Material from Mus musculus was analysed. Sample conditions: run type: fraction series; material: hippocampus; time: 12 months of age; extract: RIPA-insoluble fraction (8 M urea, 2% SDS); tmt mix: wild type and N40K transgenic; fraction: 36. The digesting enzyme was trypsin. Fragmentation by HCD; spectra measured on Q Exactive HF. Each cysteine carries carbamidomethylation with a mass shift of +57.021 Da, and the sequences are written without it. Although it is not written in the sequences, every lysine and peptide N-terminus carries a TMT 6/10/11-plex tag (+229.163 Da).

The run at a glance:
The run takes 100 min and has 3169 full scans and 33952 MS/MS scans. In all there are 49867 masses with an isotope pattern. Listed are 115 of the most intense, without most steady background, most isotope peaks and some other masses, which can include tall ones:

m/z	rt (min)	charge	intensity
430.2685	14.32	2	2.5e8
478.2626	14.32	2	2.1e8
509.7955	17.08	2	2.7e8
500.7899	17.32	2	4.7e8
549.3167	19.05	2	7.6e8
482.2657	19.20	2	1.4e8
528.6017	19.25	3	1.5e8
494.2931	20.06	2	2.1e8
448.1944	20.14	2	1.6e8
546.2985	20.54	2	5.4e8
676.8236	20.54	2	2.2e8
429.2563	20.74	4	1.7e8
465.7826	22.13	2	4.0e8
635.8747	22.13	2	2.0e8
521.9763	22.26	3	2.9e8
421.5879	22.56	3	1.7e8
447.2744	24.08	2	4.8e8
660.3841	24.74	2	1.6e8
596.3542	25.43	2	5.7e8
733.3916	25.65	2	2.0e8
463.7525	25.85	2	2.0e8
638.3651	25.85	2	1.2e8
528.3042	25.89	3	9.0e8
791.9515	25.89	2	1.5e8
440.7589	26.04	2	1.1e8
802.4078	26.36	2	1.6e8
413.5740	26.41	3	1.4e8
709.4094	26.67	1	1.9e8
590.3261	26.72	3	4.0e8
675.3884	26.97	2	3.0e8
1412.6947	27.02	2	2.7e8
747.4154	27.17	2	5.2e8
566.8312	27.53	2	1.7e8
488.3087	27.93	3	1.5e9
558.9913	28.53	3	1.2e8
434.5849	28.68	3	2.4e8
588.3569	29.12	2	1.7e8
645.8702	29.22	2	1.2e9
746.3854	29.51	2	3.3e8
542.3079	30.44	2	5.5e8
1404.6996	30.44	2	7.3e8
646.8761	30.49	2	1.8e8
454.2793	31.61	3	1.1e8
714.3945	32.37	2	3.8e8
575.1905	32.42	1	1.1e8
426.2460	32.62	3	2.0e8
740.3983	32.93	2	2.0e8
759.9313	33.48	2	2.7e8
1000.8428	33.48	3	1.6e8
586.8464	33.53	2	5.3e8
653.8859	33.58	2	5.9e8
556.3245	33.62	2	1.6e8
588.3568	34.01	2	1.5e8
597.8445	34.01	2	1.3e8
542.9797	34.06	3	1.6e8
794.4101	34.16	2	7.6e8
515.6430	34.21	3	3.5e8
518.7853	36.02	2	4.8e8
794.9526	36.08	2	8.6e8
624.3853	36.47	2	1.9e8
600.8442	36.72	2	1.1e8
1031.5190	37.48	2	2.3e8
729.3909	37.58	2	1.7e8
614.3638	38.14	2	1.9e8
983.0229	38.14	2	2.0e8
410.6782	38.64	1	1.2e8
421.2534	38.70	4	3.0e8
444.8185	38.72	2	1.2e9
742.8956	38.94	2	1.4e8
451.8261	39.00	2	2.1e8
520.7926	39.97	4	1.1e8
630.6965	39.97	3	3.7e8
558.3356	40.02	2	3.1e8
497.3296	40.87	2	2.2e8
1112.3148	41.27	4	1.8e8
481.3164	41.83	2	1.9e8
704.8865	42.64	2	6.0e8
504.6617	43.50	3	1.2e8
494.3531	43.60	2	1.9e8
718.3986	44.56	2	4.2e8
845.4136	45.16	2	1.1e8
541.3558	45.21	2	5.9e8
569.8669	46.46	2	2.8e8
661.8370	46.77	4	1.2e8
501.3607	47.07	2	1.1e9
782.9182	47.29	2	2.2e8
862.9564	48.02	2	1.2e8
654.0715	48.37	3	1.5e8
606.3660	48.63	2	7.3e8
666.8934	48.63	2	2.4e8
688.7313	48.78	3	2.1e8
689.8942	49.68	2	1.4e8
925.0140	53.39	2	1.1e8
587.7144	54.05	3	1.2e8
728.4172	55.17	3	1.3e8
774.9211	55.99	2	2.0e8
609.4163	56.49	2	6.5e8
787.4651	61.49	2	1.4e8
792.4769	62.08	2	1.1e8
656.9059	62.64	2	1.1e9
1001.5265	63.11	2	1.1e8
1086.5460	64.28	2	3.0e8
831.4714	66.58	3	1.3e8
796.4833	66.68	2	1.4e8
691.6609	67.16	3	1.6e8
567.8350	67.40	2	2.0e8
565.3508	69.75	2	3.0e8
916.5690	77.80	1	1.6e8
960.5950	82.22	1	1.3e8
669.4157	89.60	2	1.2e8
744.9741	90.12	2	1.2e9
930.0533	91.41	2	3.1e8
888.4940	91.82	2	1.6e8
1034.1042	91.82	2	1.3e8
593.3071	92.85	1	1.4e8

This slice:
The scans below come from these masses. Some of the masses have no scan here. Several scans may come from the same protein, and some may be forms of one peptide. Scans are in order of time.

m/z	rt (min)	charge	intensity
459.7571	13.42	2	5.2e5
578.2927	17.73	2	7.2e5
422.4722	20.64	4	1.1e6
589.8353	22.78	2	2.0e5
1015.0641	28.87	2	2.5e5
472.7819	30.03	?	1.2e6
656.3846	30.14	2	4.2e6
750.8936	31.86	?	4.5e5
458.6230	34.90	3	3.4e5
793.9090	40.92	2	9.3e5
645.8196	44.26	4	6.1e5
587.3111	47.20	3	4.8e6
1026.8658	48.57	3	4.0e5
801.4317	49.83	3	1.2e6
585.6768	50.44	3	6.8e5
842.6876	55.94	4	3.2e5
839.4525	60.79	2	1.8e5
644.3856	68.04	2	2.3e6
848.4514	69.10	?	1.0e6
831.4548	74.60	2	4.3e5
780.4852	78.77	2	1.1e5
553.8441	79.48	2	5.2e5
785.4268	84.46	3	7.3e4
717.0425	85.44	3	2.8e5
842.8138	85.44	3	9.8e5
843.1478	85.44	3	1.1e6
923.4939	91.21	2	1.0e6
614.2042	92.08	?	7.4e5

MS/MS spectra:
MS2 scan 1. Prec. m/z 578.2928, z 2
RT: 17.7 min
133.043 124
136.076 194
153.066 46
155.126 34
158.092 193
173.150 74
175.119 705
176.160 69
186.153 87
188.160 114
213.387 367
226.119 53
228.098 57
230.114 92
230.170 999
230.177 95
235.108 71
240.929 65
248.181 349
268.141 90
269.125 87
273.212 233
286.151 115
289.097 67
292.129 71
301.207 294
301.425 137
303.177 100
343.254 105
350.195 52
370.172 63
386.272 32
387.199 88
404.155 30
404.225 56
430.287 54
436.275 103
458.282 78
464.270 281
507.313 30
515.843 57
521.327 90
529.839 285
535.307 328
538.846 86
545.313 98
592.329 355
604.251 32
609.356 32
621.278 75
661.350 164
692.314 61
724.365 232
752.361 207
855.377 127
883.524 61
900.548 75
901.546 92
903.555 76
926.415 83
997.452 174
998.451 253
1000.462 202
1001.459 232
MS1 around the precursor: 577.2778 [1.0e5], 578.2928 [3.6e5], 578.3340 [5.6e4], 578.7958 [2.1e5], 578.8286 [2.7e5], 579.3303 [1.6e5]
Ions assigned:
175.119,y1 +R
303.177,y2 +Q
404.225,y3 +T
621.278,y5 +GC
692.314,y6 +A
855.377,y7 +Y
301.207,b1 +A
464.270,b2 +Y
535.307,b3 +A
592.329,b4 +G
752.361,b5 +C
158.092,y1-NH3
286.151,y2-NH3
387.199,y3-NH3
604.251,y5-NH3
273.212,a1
436.275,a2
507.313,a3
724.365,a5
289.097,int AGC
292.129,int YAG
133.043,immonium C(cam)
136.076,immonium Y
230.170,tag ion
Shortlist: {"AYAGCTQR": "near certain"}

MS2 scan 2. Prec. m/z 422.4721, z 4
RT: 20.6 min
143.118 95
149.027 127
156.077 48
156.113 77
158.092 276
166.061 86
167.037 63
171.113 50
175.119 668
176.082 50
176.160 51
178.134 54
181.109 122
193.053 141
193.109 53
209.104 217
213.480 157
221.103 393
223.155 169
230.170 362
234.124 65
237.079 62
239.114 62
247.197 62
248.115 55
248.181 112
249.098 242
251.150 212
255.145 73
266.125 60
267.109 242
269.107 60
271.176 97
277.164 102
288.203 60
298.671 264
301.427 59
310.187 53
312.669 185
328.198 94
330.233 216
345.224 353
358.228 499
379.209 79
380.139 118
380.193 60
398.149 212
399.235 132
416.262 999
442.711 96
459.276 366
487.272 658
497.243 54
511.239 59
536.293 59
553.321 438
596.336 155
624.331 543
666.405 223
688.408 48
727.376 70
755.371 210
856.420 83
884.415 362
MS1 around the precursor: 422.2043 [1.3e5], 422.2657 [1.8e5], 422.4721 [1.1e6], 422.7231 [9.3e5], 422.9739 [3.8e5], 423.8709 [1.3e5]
Ions assigned:
175.119,y1 +R
288.203,y2 +L
345.224,y3 +G
416.262,y4 +A
553.321,y5 +H
277.164,y5^2
666.405,y6 +L
358.228,b1 +Q
487.272,b2 +E
624.331,b3 +H
312.669,b3^2
755.371,b4 +M
884.415,b5 +E
442.711,b5^2
511.239,b6^2 +H
158.092,y1-NH3
271.176,y2-NH3
328.198,y3-NH3
399.235,y4-NH3
536.293,y5-NH3
330.233,a1
459.276,a2
596.336,a3
727.376,a4
856.420,a5
143.118,int GL-CO
171.113,int GL
181.109,int HA-CO
209.104,int HA
223.155,int HL-CO
239.114,int EH-CO
249.098,int EH-H2O
251.150,int HL
266.125,int HAG
267.109,int EH
269.107,int HM
379.209,int LHAG
380.139,int EHM-H2O
380.193,int EHL
398.149,int EHM
230.170,tag ion
Shortlist: {"QEHMEHLHAGLR": "near certain"}

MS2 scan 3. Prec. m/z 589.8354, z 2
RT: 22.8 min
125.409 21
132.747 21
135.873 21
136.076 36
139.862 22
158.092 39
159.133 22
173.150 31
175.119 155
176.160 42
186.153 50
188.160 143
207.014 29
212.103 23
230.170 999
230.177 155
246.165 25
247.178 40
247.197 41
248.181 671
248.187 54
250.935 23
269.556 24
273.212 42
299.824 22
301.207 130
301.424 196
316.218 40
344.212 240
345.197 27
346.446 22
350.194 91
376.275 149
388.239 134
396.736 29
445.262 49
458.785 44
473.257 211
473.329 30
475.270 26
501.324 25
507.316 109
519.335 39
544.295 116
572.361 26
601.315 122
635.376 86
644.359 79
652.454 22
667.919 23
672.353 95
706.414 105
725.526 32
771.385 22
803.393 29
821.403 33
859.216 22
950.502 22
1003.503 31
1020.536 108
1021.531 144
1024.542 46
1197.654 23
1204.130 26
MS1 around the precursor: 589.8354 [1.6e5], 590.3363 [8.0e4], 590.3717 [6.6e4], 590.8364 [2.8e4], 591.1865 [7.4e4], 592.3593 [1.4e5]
Ions assigned:
376.275,y1 +K
507.316,y2 +M
635.376,y4 +GA
706.414,y5 +A
344.212,b1 +N
473.257,b2 +E
544.295,b3 +A
601.315,b4 +G
672.353,b5 +A
803.393,b6 +M
345.197,y5-NH3^2
316.218,a1
445.262,a2
644.359,a5
230.170,tag ion
Shortlist: {"NEAGAMK": "near certain"}

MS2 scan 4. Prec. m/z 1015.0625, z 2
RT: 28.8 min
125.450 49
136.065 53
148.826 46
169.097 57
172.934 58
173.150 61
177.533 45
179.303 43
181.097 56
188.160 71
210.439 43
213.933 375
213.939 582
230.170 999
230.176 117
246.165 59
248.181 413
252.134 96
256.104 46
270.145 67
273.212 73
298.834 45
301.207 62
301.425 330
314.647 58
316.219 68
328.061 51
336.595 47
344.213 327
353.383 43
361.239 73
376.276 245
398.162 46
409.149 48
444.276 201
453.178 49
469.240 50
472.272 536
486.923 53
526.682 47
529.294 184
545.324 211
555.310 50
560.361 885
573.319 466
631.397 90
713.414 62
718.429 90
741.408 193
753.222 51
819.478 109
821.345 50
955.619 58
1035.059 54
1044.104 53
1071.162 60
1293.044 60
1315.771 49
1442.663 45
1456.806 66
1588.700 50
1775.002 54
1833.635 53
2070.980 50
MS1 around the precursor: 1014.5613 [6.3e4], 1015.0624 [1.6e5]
Ions assigned:
376.276,y1 +K
560.361,y3 +PS
631.397,y4 +A
718.429,y5 +S
819.478,y6 +T
344.213,b1 +N
472.272,b2 +Q
573.319,b3 +T
741.408,b5 +PA
555.310,b3-H2O
316.219,a1
444.276,a2
545.324,a3
713.414,a5
252.134,int TPA-H2O
270.145,int TPA
469.240,int PTAAQ
230.170,tag ion
Shortlist: {"NQTPAPTAAQTSAPSK selected as M+1": "near certain"}

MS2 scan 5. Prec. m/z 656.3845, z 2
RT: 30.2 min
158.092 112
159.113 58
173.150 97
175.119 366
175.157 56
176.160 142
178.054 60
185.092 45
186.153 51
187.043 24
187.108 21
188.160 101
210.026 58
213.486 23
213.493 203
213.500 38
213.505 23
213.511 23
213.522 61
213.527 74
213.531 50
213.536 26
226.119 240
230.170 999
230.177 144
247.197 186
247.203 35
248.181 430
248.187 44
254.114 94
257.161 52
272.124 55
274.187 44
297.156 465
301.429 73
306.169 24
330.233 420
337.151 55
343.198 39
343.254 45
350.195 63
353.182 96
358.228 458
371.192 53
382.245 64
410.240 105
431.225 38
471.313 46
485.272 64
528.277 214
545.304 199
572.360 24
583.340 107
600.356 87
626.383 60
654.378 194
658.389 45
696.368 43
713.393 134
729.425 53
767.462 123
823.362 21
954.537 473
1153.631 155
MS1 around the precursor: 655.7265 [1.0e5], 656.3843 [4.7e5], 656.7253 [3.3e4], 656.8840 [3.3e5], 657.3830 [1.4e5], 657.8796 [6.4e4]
Ions assigned:
175.119,y1 +R
274.187,y2 +V
545.304,y5 +PSS
658.389,y6 +I
729.425,y7 +A
954.537,y9 +PQ
358.228,b1 +Q
583.340,b3 +PQ
654.378,b4 +A
767.462,b5 +I
158.092,y1-NH3
257.161,y2-NH3
431.225,y4-NH3
528.277,y5-NH3
330.233,a1
626.383,a4
254.114,int PSS-H2O
272.124,int PSS
297.156,int PQA
371.192,int PSSV
410.240,int PQAI
230.170,tag ion
Shortlist: {"QPQAIPSSVR": "near certain"}

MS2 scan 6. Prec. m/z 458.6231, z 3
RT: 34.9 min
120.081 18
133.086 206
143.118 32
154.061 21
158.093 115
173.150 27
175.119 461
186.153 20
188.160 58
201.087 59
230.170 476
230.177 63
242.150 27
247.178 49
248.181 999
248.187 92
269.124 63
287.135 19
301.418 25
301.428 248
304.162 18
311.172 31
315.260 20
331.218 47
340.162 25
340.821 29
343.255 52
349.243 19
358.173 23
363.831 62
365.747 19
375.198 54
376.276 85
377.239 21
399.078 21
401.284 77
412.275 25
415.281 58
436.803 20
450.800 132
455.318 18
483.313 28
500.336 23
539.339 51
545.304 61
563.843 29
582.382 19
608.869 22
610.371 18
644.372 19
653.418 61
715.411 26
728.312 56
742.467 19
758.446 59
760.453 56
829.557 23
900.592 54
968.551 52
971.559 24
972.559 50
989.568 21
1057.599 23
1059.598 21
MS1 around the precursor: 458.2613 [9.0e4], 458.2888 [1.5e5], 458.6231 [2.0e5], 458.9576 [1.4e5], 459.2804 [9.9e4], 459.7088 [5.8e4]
Ions assigned:
175.119,y1 +R
304.162,y2 +E
375.198,y3 +A
545.304,y5 +LG
343.255,b1 +L
829.557,b3 +EK
415.281,b3^2
500.336,b5^2 +LG
158.093,y1-NH3
287.135,y2-NH3
358.173,y3-NH3
315.260,a1
230.170,tag ion
Shortlist: {"LEKLGAER": "likely"}

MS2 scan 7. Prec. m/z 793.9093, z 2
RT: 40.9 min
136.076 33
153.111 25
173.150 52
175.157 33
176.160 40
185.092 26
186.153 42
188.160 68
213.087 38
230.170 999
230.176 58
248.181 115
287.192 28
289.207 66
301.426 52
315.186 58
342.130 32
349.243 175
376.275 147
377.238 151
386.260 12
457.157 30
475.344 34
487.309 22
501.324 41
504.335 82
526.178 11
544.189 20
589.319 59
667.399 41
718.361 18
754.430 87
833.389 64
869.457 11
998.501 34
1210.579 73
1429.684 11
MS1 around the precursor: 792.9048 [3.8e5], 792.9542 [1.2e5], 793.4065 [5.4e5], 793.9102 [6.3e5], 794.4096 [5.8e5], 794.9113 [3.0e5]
Ions assigned:
376.275,y1 +K
504.335,y2 +Q
667.399,y3 +Y
754.430,y4 +S
869.457,y5 +D
998.501,y6 +E
1210.579,y8 +PD
377.238,b1 +F
589.319,b3 +PD
718.361,b4 +E
833.389,b5 +D
487.309,y2-NH3
349.243,a1
342.130,int PDE
457.157,int PDED
544.189,int PDEDS
136.076,immonium Y
230.170,tag ion
Shortlist: {"FPDEDSYQK": "near certain"}

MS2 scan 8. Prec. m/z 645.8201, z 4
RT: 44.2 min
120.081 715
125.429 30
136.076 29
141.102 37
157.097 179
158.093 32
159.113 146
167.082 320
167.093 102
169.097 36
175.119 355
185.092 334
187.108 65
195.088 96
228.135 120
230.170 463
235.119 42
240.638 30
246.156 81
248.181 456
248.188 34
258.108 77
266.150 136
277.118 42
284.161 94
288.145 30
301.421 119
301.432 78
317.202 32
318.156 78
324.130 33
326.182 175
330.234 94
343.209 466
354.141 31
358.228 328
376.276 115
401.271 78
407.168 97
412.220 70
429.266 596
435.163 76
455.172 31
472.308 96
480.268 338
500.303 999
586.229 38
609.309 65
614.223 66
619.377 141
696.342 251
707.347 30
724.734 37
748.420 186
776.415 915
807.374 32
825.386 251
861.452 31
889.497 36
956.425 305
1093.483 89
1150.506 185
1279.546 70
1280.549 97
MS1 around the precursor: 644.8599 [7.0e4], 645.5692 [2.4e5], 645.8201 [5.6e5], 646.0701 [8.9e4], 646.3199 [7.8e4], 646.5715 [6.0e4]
Ions assigned:
175.119,y1 +R
246.156,y2 +A
343.209,y3 +P
480.268,y4 +H
240.638,y4^2
609.309,y5 +E
696.342,y6 +S
825.386,y7 +E
956.425,y8 +M
1093.483,y9 +H
1150.506,y10 +G
1279.546,y11 +E
358.228,b1 +Q
429.266,b2 +A
500.303,b3 +A
776.415,b5 +FE
889.497,b6 +L
158.093,y1-NH3
326.182,y3-NH3
807.374,y7-H2O
330.234,a1
401.271,a2
472.308,a3
748.420,a5
141.102,int PA-CO
157.097,int PS-CO
159.113,int SV-CO
167.082,int PS-H2O
167.093,int GH-CO
169.097,int PA
185.092,int PS
187.108,int SV
195.088,int GH
228.135,int VQ
235.119,int HP
258.108,int QE
266.150,int PSV-H2O
277.118,int FE
284.161,int PSV
324.130,int EGH
354.141,int SEH
412.220,int PSVQ
455.172,int EGHM
120.081,immonium F
230.170,tag ion
1280.549,y11 M+1
Shortlist: {"QAAFELPSVQEGHMESEHPAR selected as M+1": "near certain"}

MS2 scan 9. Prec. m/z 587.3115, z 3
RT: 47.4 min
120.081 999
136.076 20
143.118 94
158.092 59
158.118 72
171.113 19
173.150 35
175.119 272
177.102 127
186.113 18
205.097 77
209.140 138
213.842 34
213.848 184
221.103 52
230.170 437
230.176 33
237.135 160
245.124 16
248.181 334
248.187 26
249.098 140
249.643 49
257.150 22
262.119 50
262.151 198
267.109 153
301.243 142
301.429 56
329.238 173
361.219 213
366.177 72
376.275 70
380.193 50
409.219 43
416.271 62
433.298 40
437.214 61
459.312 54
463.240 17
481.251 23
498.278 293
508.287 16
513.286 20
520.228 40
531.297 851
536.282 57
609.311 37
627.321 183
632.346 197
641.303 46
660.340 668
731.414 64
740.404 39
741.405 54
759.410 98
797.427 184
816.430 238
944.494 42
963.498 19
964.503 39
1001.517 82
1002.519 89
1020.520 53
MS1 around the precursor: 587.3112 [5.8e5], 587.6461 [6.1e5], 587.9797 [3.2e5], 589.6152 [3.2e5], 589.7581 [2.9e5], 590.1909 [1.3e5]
Ions assigned:
175.119,y1 +R
262.151,y2 +S
361.219,y3 +V
498.278,y4 +H
249.643,y4^2
627.321,y5 +E
740.404,y6 +L
797.427,y7 +G
944.494,y8 +F
1001.517,y9 +G
329.238,b1 +V
416.271,b2 +S
531.297,b3 +D
660.340,b4 +E
759.410,b5 +V
816.430,b6 +G
963.498,b7 +F
1020.520,b8 +G
158.092,y1-NH3
245.124,y2-NH3
481.251,y4-NH3
609.311,y5-H2O
513.286,b3-H2O
741.405,b5-H2O
301.243,a1
632.346,a4
731.414,a5
143.118,int GL-CO
171.113,int GL
177.102,int GF-CO
205.097,int GF
209.140,int HV-CO
237.135,int HV
249.098,int EH-H2O
262.119,int GFG
267.109,int EH
366.177,int EHV
380.193,int LEH
437.214,int GLEH
120.081,immonium F
230.170,tag ion
1002.519,y9 M+1
Shortlist: {"VSDEVGFGLEHVSR": "near certain"}

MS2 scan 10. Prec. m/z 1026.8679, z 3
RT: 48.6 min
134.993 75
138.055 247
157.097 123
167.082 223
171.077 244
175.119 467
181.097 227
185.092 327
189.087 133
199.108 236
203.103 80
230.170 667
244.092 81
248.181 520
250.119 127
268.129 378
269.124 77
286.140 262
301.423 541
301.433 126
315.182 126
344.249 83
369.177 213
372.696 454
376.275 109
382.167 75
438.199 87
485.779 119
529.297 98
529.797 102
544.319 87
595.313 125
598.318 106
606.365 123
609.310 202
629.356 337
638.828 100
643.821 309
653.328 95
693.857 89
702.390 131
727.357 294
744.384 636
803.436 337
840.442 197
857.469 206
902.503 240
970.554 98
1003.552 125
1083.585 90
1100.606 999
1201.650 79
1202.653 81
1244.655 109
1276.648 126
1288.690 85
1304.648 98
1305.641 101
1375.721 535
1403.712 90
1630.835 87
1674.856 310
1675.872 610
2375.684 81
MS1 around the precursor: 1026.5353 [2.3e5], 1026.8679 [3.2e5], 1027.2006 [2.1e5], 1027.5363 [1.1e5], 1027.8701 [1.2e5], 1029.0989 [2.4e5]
Ions assigned:
175.119,y1 +R
544.319,y5
702.390,y7 +SA
803.436,y8 +T
902.503,y9 +V
1003.552,y10 +T
1100.606,y11 +P
1201.650,y12 +T
1288.690,y13 +S
1674.856,y17
629.356,b3 +RQD
315.182,b3^2
744.384,b4 +D
372.696,b4^2
857.469,b5 +L
970.554,b6 +I
485.779,b6^2
529.297,b7^2 +S
609.310,b8^2 +C
1304.648,b9 +S
1403.712,b10 +V
1083.585,y11-NH3
727.357,b4-NH3
840.442,b5-NH3
643.821,b9-H2O^2
1276.648,a9
1375.721,a10
157.097,int PS-CO
167.082,int PS-H2O
171.077,int ST-H2O
181.097,int TP-H2O
185.092,int PS
189.087,int ST
199.108,int TP
203.103,int TT
244.092,int QD
268.129,int PST-H2O
286.140,int PST
230.170,tag ion
529.797,b7^2 M+1
1202.653,y12 M+1
1305.641,b9 M+1
1675.872,y17 M+1
Shortlist: {"RQDDLISCSVPSTTSTPTVTSAAGLQR selected as M+1": "near certain"}

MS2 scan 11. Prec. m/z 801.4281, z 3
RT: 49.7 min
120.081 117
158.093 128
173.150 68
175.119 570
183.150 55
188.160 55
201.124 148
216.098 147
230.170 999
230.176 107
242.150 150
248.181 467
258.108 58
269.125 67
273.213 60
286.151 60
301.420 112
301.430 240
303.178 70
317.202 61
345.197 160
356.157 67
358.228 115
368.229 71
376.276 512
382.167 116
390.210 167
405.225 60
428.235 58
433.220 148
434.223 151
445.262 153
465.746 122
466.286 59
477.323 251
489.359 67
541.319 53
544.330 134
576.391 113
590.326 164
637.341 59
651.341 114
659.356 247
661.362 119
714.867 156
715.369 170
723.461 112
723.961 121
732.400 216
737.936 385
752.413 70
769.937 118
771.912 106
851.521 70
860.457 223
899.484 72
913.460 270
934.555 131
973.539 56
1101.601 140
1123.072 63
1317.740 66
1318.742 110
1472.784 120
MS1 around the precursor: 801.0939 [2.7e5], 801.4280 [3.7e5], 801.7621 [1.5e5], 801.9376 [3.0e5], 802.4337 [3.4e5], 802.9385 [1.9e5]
Ions assigned:
175.119,y1 +R
303.178,y2 +Q
390.210,y3 +S
590.326,y5 +SI
661.362,y6 +A
732.400,y7 +A
860.457,y8 +Q
973.539,y9 +L
1101.601,y10 +Q
358.228,b2 +GA
445.262,b3 +S
544.330,b4 +V
659.356,b5 +D
465.746,b7^2 +RD
714.867,b11^2
158.093,y1-NH3
286.151,y2-NH3
715.369,y7-NH3
913.460,b7-NH3
230.170,tag ion
Shortlist: {"GASVDRDLQEQLQAASISQR selected as M+1": "near certain"}

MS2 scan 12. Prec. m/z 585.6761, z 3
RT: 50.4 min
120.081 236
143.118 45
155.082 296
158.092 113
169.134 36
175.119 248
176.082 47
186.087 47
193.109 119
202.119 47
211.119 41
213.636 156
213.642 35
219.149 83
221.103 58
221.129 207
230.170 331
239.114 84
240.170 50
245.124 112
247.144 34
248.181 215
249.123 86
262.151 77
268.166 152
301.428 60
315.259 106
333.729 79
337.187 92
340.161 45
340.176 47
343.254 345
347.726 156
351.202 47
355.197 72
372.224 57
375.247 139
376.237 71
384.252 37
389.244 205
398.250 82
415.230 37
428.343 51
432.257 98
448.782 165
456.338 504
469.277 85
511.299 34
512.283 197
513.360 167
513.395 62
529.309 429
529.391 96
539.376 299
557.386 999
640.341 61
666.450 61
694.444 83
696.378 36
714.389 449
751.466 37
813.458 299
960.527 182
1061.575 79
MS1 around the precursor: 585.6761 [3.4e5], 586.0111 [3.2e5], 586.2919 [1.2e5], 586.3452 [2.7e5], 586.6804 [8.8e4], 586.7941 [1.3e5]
Ions assigned:
175.119,y1 +R
262.151,y2 +S
432.257,y4 +GL
529.309,y5 +P
714.389,y7 +GQ
813.458,y8 +V
960.527,y9 +F
1061.575,y10 +T
343.254,b1 +L
456.338,b2 +L
557.386,b3 +T
694.444,b4 +H
347.726,b4^2
398.250,b5^2 +T
158.092,y1-NH3
245.124,y2-NH3
415.230,y4-NH3
511.299,y5-H2O
512.283,y5-NH3
640.341,y6-NH3
696.378,y7-H2O
539.376,b3-H2O
389.244,b5-H2O^2
315.259,a1
428.343,a2
529.391,a3
666.450,a4
155.082,int PG
186.087,int GQ
211.119,int TH-CO
219.149,int FV-CO
221.103,int TH-H2O
221.129,int TF-CO
239.114,int TH
247.144,int FV
249.123,int TF
268.166,int PGL
340.161,int THT
355.197,int PGLS
120.081,immonium F
230.170,tag ion
Shortlist: {"LLTHTFVGQPGLSR": "near certain"}

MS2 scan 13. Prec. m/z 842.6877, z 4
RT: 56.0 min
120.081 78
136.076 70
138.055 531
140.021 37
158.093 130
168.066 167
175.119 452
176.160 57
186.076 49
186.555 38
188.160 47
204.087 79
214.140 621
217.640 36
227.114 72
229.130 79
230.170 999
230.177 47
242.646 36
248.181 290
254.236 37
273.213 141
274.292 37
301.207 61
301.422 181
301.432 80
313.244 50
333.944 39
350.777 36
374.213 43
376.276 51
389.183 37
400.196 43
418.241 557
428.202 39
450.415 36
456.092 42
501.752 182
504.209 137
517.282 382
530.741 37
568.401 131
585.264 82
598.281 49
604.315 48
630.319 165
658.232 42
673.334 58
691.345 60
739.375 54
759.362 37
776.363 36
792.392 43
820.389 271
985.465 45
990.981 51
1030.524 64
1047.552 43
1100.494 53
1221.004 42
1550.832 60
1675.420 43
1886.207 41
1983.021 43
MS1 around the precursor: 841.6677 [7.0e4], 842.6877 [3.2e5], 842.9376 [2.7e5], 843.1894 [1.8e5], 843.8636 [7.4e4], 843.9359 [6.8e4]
Ions assigned:
175.119,y1 +R
418.241,y4 +ATA
630.319,y6 +PD
759.362,y7 +E
501.752,y9^2 +SR
301.207,b1 +A
517.282,b3 +TD
604.315,b4 +S
691.345,b5 +S
820.389,b6 +E
1030.524,b8 +PL
158.093,y1-NH3
229.130,y2-NH3
985.465,y9-NH3
1100.494,y10-NH3
673.334,b5-H2O
273.213,a1
792.392,a6
389.183,int PYQ
504.209,int PYQD
568.401,int PLK
120.081,immonium F
136.076,immonium Y
230.170,tag ion
Shortlist: {"ATDSSEPLKPYQDFVIDSREPDATAR selected as M+1": "very likely"}

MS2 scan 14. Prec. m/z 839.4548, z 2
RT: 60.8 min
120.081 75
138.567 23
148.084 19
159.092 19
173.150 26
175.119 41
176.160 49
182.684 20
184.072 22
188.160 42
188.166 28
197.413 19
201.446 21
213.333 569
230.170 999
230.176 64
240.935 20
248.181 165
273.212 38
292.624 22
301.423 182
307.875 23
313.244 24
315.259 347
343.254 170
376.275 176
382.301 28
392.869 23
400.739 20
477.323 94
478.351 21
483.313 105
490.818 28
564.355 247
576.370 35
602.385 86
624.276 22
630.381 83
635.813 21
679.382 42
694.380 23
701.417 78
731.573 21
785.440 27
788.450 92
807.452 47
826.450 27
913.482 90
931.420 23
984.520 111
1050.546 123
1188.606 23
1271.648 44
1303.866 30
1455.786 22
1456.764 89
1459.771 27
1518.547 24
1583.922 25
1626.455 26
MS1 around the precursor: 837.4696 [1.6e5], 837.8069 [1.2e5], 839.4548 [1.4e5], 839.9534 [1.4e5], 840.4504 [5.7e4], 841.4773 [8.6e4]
Ions assigned:
376.275,y1 +K
477.323,y2 +T
564.355,y3 +S
679.382,y4 +D
826.450,y5 +F
913.482,y6 +S
984.520,y7 +A
1188.606,y9 +GF
343.254,b1 +L
694.380,b4 +M[Oxidation]GF
1271.648,y10-CH4SO
483.313,b3-CH4SO
630.381,b4-CH4SO
701.417,b5-CH4SO
788.450,b6-CH4SO
1050.546,b8-CH4SO
315.259,a1
807.452,precursor-CH4SO^2
120.081,immonium F
230.170,tag ion
Shortlist: {"LM[Oxidation]GFASFDSTK": "near certain"}

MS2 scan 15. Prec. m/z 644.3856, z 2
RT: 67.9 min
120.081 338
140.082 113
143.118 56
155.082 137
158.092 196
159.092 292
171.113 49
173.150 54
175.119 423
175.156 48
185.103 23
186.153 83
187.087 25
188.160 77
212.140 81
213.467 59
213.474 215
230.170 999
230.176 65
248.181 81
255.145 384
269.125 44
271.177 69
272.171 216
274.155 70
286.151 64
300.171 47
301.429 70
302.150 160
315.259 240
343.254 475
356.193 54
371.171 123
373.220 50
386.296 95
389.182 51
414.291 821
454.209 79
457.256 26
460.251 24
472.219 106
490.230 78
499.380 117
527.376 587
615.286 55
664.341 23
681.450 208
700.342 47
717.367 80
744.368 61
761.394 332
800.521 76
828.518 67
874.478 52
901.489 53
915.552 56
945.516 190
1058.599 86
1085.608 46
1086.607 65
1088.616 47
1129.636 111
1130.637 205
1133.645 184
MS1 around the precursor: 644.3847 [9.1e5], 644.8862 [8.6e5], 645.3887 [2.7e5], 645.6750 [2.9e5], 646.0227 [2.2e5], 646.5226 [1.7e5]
Ions assigned:
175.119,y1 +R
272.171,y2 +P
373.220,y3 +T
460.251,y4 +S
664.341,y6 +GF
761.394,y7 +P
874.478,y8 +L
945.516,y9 +A
343.254,b1 +L
414.291,b2 +A
527.376,b3 +L
681.450,b5 +PG
828.518,b6 +F
915.552,b7 +S
158.092,y1-NH3
255.145,y2-NH3
356.193,y3-NH3
744.368,y7-NH3
315.259,a1
386.296,a2
499.380,a3
800.521,a6
155.082,int PG
302.150,int PGF
389.182,int PGFS
490.230,int PGFST
120.081,immonium F
230.170,tag ion
Shortlist: {"LALPGFSTPR": "near certain"}

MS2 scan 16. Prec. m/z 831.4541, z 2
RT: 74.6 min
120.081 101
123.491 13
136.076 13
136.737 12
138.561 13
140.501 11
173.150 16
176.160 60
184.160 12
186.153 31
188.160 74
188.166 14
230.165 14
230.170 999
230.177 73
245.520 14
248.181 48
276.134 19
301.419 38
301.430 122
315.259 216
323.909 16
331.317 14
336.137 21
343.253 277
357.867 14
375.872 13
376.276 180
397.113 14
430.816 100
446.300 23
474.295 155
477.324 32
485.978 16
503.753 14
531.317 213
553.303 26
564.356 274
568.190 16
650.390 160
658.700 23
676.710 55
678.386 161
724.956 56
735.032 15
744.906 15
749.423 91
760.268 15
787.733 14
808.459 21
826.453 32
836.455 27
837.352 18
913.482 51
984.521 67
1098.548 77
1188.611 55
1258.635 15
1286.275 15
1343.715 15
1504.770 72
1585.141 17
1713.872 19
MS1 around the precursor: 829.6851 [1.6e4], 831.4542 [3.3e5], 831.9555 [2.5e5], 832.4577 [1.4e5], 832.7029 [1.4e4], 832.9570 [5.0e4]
Against scan 14, the neutral mass is about 16.00 Da lighter. The peaks in common include scan 14's b1, y1, y2, y3, y5, y6, y7 and y9. Shifted by that mass: that scan's b4 to 678.386.
Ions assigned:
376.276,y1 +K
477.324,y2 +T
564.356,y3 +S
826.453,y5 +FD
913.482,y6 +S
984.521,y7 +A
1188.611,y9 +GF
343.253,b1 +L
474.295,b2 +M
531.317,b3 +G
678.386,b4 +F
749.423,b5 +A
836.455,b6 +S
1098.548,b8 +FD
315.259,a1
446.300,a2
650.390,a4
808.459,a6
276.134,int GFA
336.137,int MGF
120.081,immonium F
230.170,tag ion
Shortlist: {"LMGFASFDSTK": "near certain"}

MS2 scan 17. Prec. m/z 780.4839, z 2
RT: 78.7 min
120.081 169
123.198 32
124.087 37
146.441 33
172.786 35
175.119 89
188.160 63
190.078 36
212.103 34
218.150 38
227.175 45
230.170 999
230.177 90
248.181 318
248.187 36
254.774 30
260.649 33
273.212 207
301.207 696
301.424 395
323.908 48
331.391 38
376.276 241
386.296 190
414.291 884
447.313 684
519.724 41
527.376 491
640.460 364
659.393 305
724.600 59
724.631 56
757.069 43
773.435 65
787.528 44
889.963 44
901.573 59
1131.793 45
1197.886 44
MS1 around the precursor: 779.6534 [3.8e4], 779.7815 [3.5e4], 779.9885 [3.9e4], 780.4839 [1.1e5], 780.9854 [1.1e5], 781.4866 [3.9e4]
Ions assigned:
376.276,y1 +K
447.313,y2 +A
659.393,y4 +PD
773.435,y5 +N
301.207,b1 +A
414.291,b2 +I
527.376,b3 +I
640.460,b4 +L
787.528,b5 +F
901.573,b6 +N
273.212,a1
386.296,a2
212.103,int NP
227.175,int II
120.081,immonium F
230.170,tag ion
Shortlist: {"AIILFNPDAK": "near certain"}

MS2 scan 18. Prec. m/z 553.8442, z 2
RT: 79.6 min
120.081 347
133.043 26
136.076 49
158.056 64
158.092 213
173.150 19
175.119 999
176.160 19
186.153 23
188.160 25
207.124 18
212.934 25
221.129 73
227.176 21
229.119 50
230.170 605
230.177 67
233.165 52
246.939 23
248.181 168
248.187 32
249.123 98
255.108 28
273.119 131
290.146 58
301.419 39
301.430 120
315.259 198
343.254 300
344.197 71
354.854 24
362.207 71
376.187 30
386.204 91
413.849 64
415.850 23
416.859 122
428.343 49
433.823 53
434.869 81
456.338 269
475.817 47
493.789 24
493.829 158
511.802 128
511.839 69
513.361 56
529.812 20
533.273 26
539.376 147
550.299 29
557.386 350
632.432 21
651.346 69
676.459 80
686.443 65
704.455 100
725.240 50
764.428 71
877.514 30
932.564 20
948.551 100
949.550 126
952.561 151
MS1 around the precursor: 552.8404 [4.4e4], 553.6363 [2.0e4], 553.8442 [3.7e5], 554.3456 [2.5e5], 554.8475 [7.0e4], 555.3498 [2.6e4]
Ions assigned:
175.119,y1 +R
290.146,y2 +D
550.299,y4 +FL
651.346,y5 +T
764.428,y6 +L
343.254,b1 +L
456.338,b2 +L
557.386,b3 +T
704.455,b4 +F
932.564,b6 +LD
158.092,y1-NH3
273.119,y2-NH3
386.204,y3-NH3
533.273,y4-NH3
539.376,b3-H2O
686.443,b4-H2O
315.259,a1
428.343,a2
676.459,a4
221.129,int TF-CO
229.119,int LD
249.123,int TF
344.197,int LTF-H2O
362.207,int LTF
376.187,int FLD
120.081,immonium F
230.170,tag ion
Shortlist: {"LLTFLDR": "near certain"}

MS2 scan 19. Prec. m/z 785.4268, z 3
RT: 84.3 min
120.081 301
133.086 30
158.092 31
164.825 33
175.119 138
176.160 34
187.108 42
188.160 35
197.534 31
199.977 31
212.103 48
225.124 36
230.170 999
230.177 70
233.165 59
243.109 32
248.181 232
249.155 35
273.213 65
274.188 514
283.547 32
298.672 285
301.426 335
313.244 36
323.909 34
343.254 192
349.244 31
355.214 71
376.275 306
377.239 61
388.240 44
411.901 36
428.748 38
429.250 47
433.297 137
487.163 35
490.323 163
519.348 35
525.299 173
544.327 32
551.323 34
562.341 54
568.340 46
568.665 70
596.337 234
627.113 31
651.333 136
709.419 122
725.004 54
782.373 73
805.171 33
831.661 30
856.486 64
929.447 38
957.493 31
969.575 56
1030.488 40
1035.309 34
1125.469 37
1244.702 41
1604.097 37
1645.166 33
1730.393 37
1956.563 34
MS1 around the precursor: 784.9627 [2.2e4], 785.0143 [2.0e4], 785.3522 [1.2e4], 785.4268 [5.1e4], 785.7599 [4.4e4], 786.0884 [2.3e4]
Ions assigned:
376.275,y1 +K
651.333,y3 +CD
782.373,y4 +M
929.447,y5 +F
1030.488,y6 +T
388.240,b2 +TG
525.299,b3 +H
596.337,b4 +A
298.672,b4^2
709.419,b5 +L
355.214,b5^2
856.486,b6 +F
428.748,b6^2
969.575,b7 +L
568.340,a4
243.109,int GGQ
120.081,immonium F
230.170,tag ion
Shortlist: {"TGHALFLLGGQTFMCDK": "very likely"}

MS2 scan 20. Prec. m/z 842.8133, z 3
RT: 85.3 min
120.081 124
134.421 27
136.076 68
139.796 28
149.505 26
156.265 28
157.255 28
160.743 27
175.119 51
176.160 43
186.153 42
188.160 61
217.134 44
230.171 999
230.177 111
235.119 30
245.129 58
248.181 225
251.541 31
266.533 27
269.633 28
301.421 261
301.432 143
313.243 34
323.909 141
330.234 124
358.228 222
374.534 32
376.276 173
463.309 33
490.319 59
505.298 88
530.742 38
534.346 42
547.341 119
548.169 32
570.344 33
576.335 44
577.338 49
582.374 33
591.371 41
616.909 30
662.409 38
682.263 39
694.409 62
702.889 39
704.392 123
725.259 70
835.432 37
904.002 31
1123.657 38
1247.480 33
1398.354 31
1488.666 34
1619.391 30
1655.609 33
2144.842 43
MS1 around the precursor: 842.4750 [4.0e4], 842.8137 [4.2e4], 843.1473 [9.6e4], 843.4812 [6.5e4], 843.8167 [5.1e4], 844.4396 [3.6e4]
Ions assigned:
376.276,y1 +K
490.319,y2 +N
547.341,y3 +G
694.409,y4 +F
358.228,b1 +Q
505.298,b2 +F
576.335,b3 +A
704.392,b4 +Q
835.432,b5 +M
702.889,b8^2 +KPD
330.234,a1
570.344,int KPD
120.081,immonium F
230.171,tag ion
Shortlist: {"QFAQMKPDAPFLFGNK": "near certain"}

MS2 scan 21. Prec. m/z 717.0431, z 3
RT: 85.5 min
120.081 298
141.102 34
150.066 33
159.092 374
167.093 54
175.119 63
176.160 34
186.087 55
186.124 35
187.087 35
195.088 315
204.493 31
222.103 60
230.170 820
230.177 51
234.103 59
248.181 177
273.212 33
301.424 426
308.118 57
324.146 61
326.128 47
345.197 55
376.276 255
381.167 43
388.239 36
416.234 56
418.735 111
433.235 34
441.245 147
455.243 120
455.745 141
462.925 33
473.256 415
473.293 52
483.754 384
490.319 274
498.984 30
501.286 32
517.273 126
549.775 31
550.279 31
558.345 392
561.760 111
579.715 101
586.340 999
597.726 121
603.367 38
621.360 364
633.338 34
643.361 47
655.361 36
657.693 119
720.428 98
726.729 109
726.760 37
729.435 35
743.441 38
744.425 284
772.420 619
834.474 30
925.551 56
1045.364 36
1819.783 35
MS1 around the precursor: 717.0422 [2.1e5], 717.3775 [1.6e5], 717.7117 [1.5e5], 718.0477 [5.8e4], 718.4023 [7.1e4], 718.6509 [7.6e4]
Ions assigned:
376.276,y1 +K
490.319,y2 +N
621.360,y3 +M
720.428,y4 +V
834.474,y5 +N
345.197,b1 +D
416.234,b2 +A
473.256,b3 +G
586.340,b4 +L
772.420,b5 +W
455.243,b6^2 +H
483.754,b7^2 +G
473.293,y2-NH3
388.239,a2
558.345,a4
744.425,a5
167.093,int HG-CO
186.087,int AN
195.088,int HG
324.146,int WH
326.128,int HGM
381.167,int WHG
120.081,immonium F
159.092,immonium W
230.170,tag ion
Shortlist: {"DAGLWHGMFANVMNK": "near certain"}

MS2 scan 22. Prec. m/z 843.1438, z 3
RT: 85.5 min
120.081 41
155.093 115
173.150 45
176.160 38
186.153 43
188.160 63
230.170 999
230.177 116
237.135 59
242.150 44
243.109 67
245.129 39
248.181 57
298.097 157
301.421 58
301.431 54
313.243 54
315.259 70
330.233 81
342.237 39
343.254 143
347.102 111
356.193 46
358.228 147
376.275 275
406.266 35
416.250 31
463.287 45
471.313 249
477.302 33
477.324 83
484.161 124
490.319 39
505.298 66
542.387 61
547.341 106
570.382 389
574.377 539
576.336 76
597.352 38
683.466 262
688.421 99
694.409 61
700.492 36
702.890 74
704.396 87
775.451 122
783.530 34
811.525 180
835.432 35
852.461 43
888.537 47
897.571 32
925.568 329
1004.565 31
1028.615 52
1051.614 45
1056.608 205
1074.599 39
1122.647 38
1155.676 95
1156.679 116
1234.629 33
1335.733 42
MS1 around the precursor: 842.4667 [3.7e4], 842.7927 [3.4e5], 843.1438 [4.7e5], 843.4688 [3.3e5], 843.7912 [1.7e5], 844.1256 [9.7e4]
Ions assigned:
376.275,y1 +K
490.319,y2 +N
547.341,y3 +G
694.409,y4 +F
1051.614,y7 +PFL
1122.647,y8 +A
358.228,b1 +Q
505.298,b2 +F
576.336,b3 +A
704.396,b4 +Q
835.432,b5 +M
702.890,b8^2 +KPD
330.233,a1
477.302,a2
120.081,immonium F
230.170,tag ion
Shortlist: {"QFAQMKPDAPFLFGNK selected as M+1": "near certain"}

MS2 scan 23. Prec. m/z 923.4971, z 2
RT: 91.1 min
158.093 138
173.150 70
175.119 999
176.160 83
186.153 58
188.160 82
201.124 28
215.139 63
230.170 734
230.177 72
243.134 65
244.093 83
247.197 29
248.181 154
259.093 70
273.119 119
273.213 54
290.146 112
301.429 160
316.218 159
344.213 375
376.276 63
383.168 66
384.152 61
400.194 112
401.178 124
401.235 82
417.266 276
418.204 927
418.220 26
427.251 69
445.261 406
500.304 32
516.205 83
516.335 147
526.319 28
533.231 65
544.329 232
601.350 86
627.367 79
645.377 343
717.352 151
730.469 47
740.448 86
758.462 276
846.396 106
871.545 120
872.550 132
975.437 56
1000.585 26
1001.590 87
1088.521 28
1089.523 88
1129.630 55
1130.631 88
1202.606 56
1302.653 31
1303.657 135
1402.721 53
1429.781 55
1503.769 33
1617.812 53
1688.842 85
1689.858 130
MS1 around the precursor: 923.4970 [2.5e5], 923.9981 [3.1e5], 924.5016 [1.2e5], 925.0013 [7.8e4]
Ions assigned:
175.119,y1 +R
290.146,y2 +D
418.204,y3 +Q
533.231,y4 +D
717.352,y6 +AL
846.396,y7 +E
975.437,y8 +E
1088.521,y9 +L
1302.653,y11 +TL
344.213,b1 +N
445.261,b2 +T
544.329,b3 +V
645.377,b4 +T
758.462,b5 +L
871.545,b6 +L
1000.585,b7 +E
1129.630,b8 +E
158.093,y1-NH3
273.119,y2-NH3
400.194,y3-H2O
401.178,y3-NH3
516.205,y4-NH3
427.251,b2-H2O
526.319,b3-H2O
627.367,b4-H2O
740.448,b5-H2O
316.218,a1
417.266,a2
516.335,a3
730.469,a5
201.124,int TV
215.139,int TL
243.134,int LE
244.093,int DQ
259.093,int EE
230.170,tag ion
872.550,b6 M+1
Shortlist: {"NTVTLLEEALDQDR": "near certain"}

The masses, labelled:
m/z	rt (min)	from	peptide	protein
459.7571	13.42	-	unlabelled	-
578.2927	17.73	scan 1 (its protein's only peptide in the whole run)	AYAGCTQR	Rgmb (rests on one peptide)
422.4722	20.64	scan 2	QEHMEHLHAGLR	Hivep2
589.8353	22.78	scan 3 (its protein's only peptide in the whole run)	NEAGAMK	Zc3hav1 (rests on one peptide)
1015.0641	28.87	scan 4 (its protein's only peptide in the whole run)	NQTPAPTAAQTSAPSK selected as M+1	Dip2b (rests on one peptide)
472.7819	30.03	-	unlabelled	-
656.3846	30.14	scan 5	QPQAIPSSVR	Hivep2
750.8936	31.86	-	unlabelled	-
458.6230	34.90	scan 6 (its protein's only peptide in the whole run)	LEKLGAER (uncertain)	Mxd1, if the peptide is right (rests on one peptide)
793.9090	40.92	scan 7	FPDEDSYQK	Pacs1
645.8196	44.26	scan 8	QAAFELPSVQEGHMESEHPAR selected as M+1	Hivep2
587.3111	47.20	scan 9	VSDEVGFGLEHVSR	Pacs1
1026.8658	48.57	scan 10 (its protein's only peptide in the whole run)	RQDDLISCSVPSTTSTPTVTSAAGLQR selected as M+1	Ppp1r12a (rests on one peptide)
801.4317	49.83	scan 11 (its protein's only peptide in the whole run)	GASVDRDLQEQLQAASISQR selected as M+1	Tiam1 (rests on one peptide)
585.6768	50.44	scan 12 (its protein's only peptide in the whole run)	LLTHTFVGQPGLSR	Map4k5 (rests on one peptide)
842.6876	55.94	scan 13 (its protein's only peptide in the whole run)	ATDSSEPLKPYQDFVIDSREPDATAR selected as M+1	Trnt1 (rests on one peptide)
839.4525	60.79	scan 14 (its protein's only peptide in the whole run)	LM[Oxidation]GFASFDSTK	Snrnp27 (rests on one peptide)
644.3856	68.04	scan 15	LALPGFSTPR	Asap1
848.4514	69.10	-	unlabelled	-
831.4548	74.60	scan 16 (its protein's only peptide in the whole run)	LMGFASFDSTK	Snrnp27 (rests on one peptide)
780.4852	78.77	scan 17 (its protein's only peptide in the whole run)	AIILFNPDAK	Rxrb (rests on one peptide)
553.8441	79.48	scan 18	LLTFLDR	Nbas
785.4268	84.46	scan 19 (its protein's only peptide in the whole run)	TGHALFLLGGQTFMCDK	Enc1 (rests on one peptide)
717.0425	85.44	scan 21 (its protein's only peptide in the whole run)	DAGLWHGMFANVMNK	Dip2b (rests on one peptide)
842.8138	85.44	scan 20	QFAQMKPDAPFLFGNK	Hivep2
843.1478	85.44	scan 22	QFAQMKPDAPFLFGNK selected as M+1	Hivep2
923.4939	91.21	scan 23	NTVTLLEEALDQDR	Asap1
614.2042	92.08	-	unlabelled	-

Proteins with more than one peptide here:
- Scans 2, 5, 8, 20 and 22: 4 peptides of Transcription factor HIVEP2 (Hivep2, Q3UHF7). These scans cover residues 504-513, 593-613, 1097-1108 and 1710-1725 of its 2430 residues.
- Scans 4 and 21: 2 peptides of Disco-interacting protein 2 homolog B (Dip2b, Q3UH60). These scans cover residues 68-83 and 562-576 of its 1574 residues.
- Scans 7 and 9: 2 peptides of Phosphofurin acidic cluster sorting protein 1 (Pacs1, Q8K212). These scans cover residues 341-354 and 734-742 of its 961 residues.
- Scans 15 and 23: 2 peptides of Arf-GAP with SH3 domain, ANK repeat and PH domain-containing protein 1 (Asap1, Q9QWY8). These scans cover residues 55-68 and 766-775 of its 1147 residues.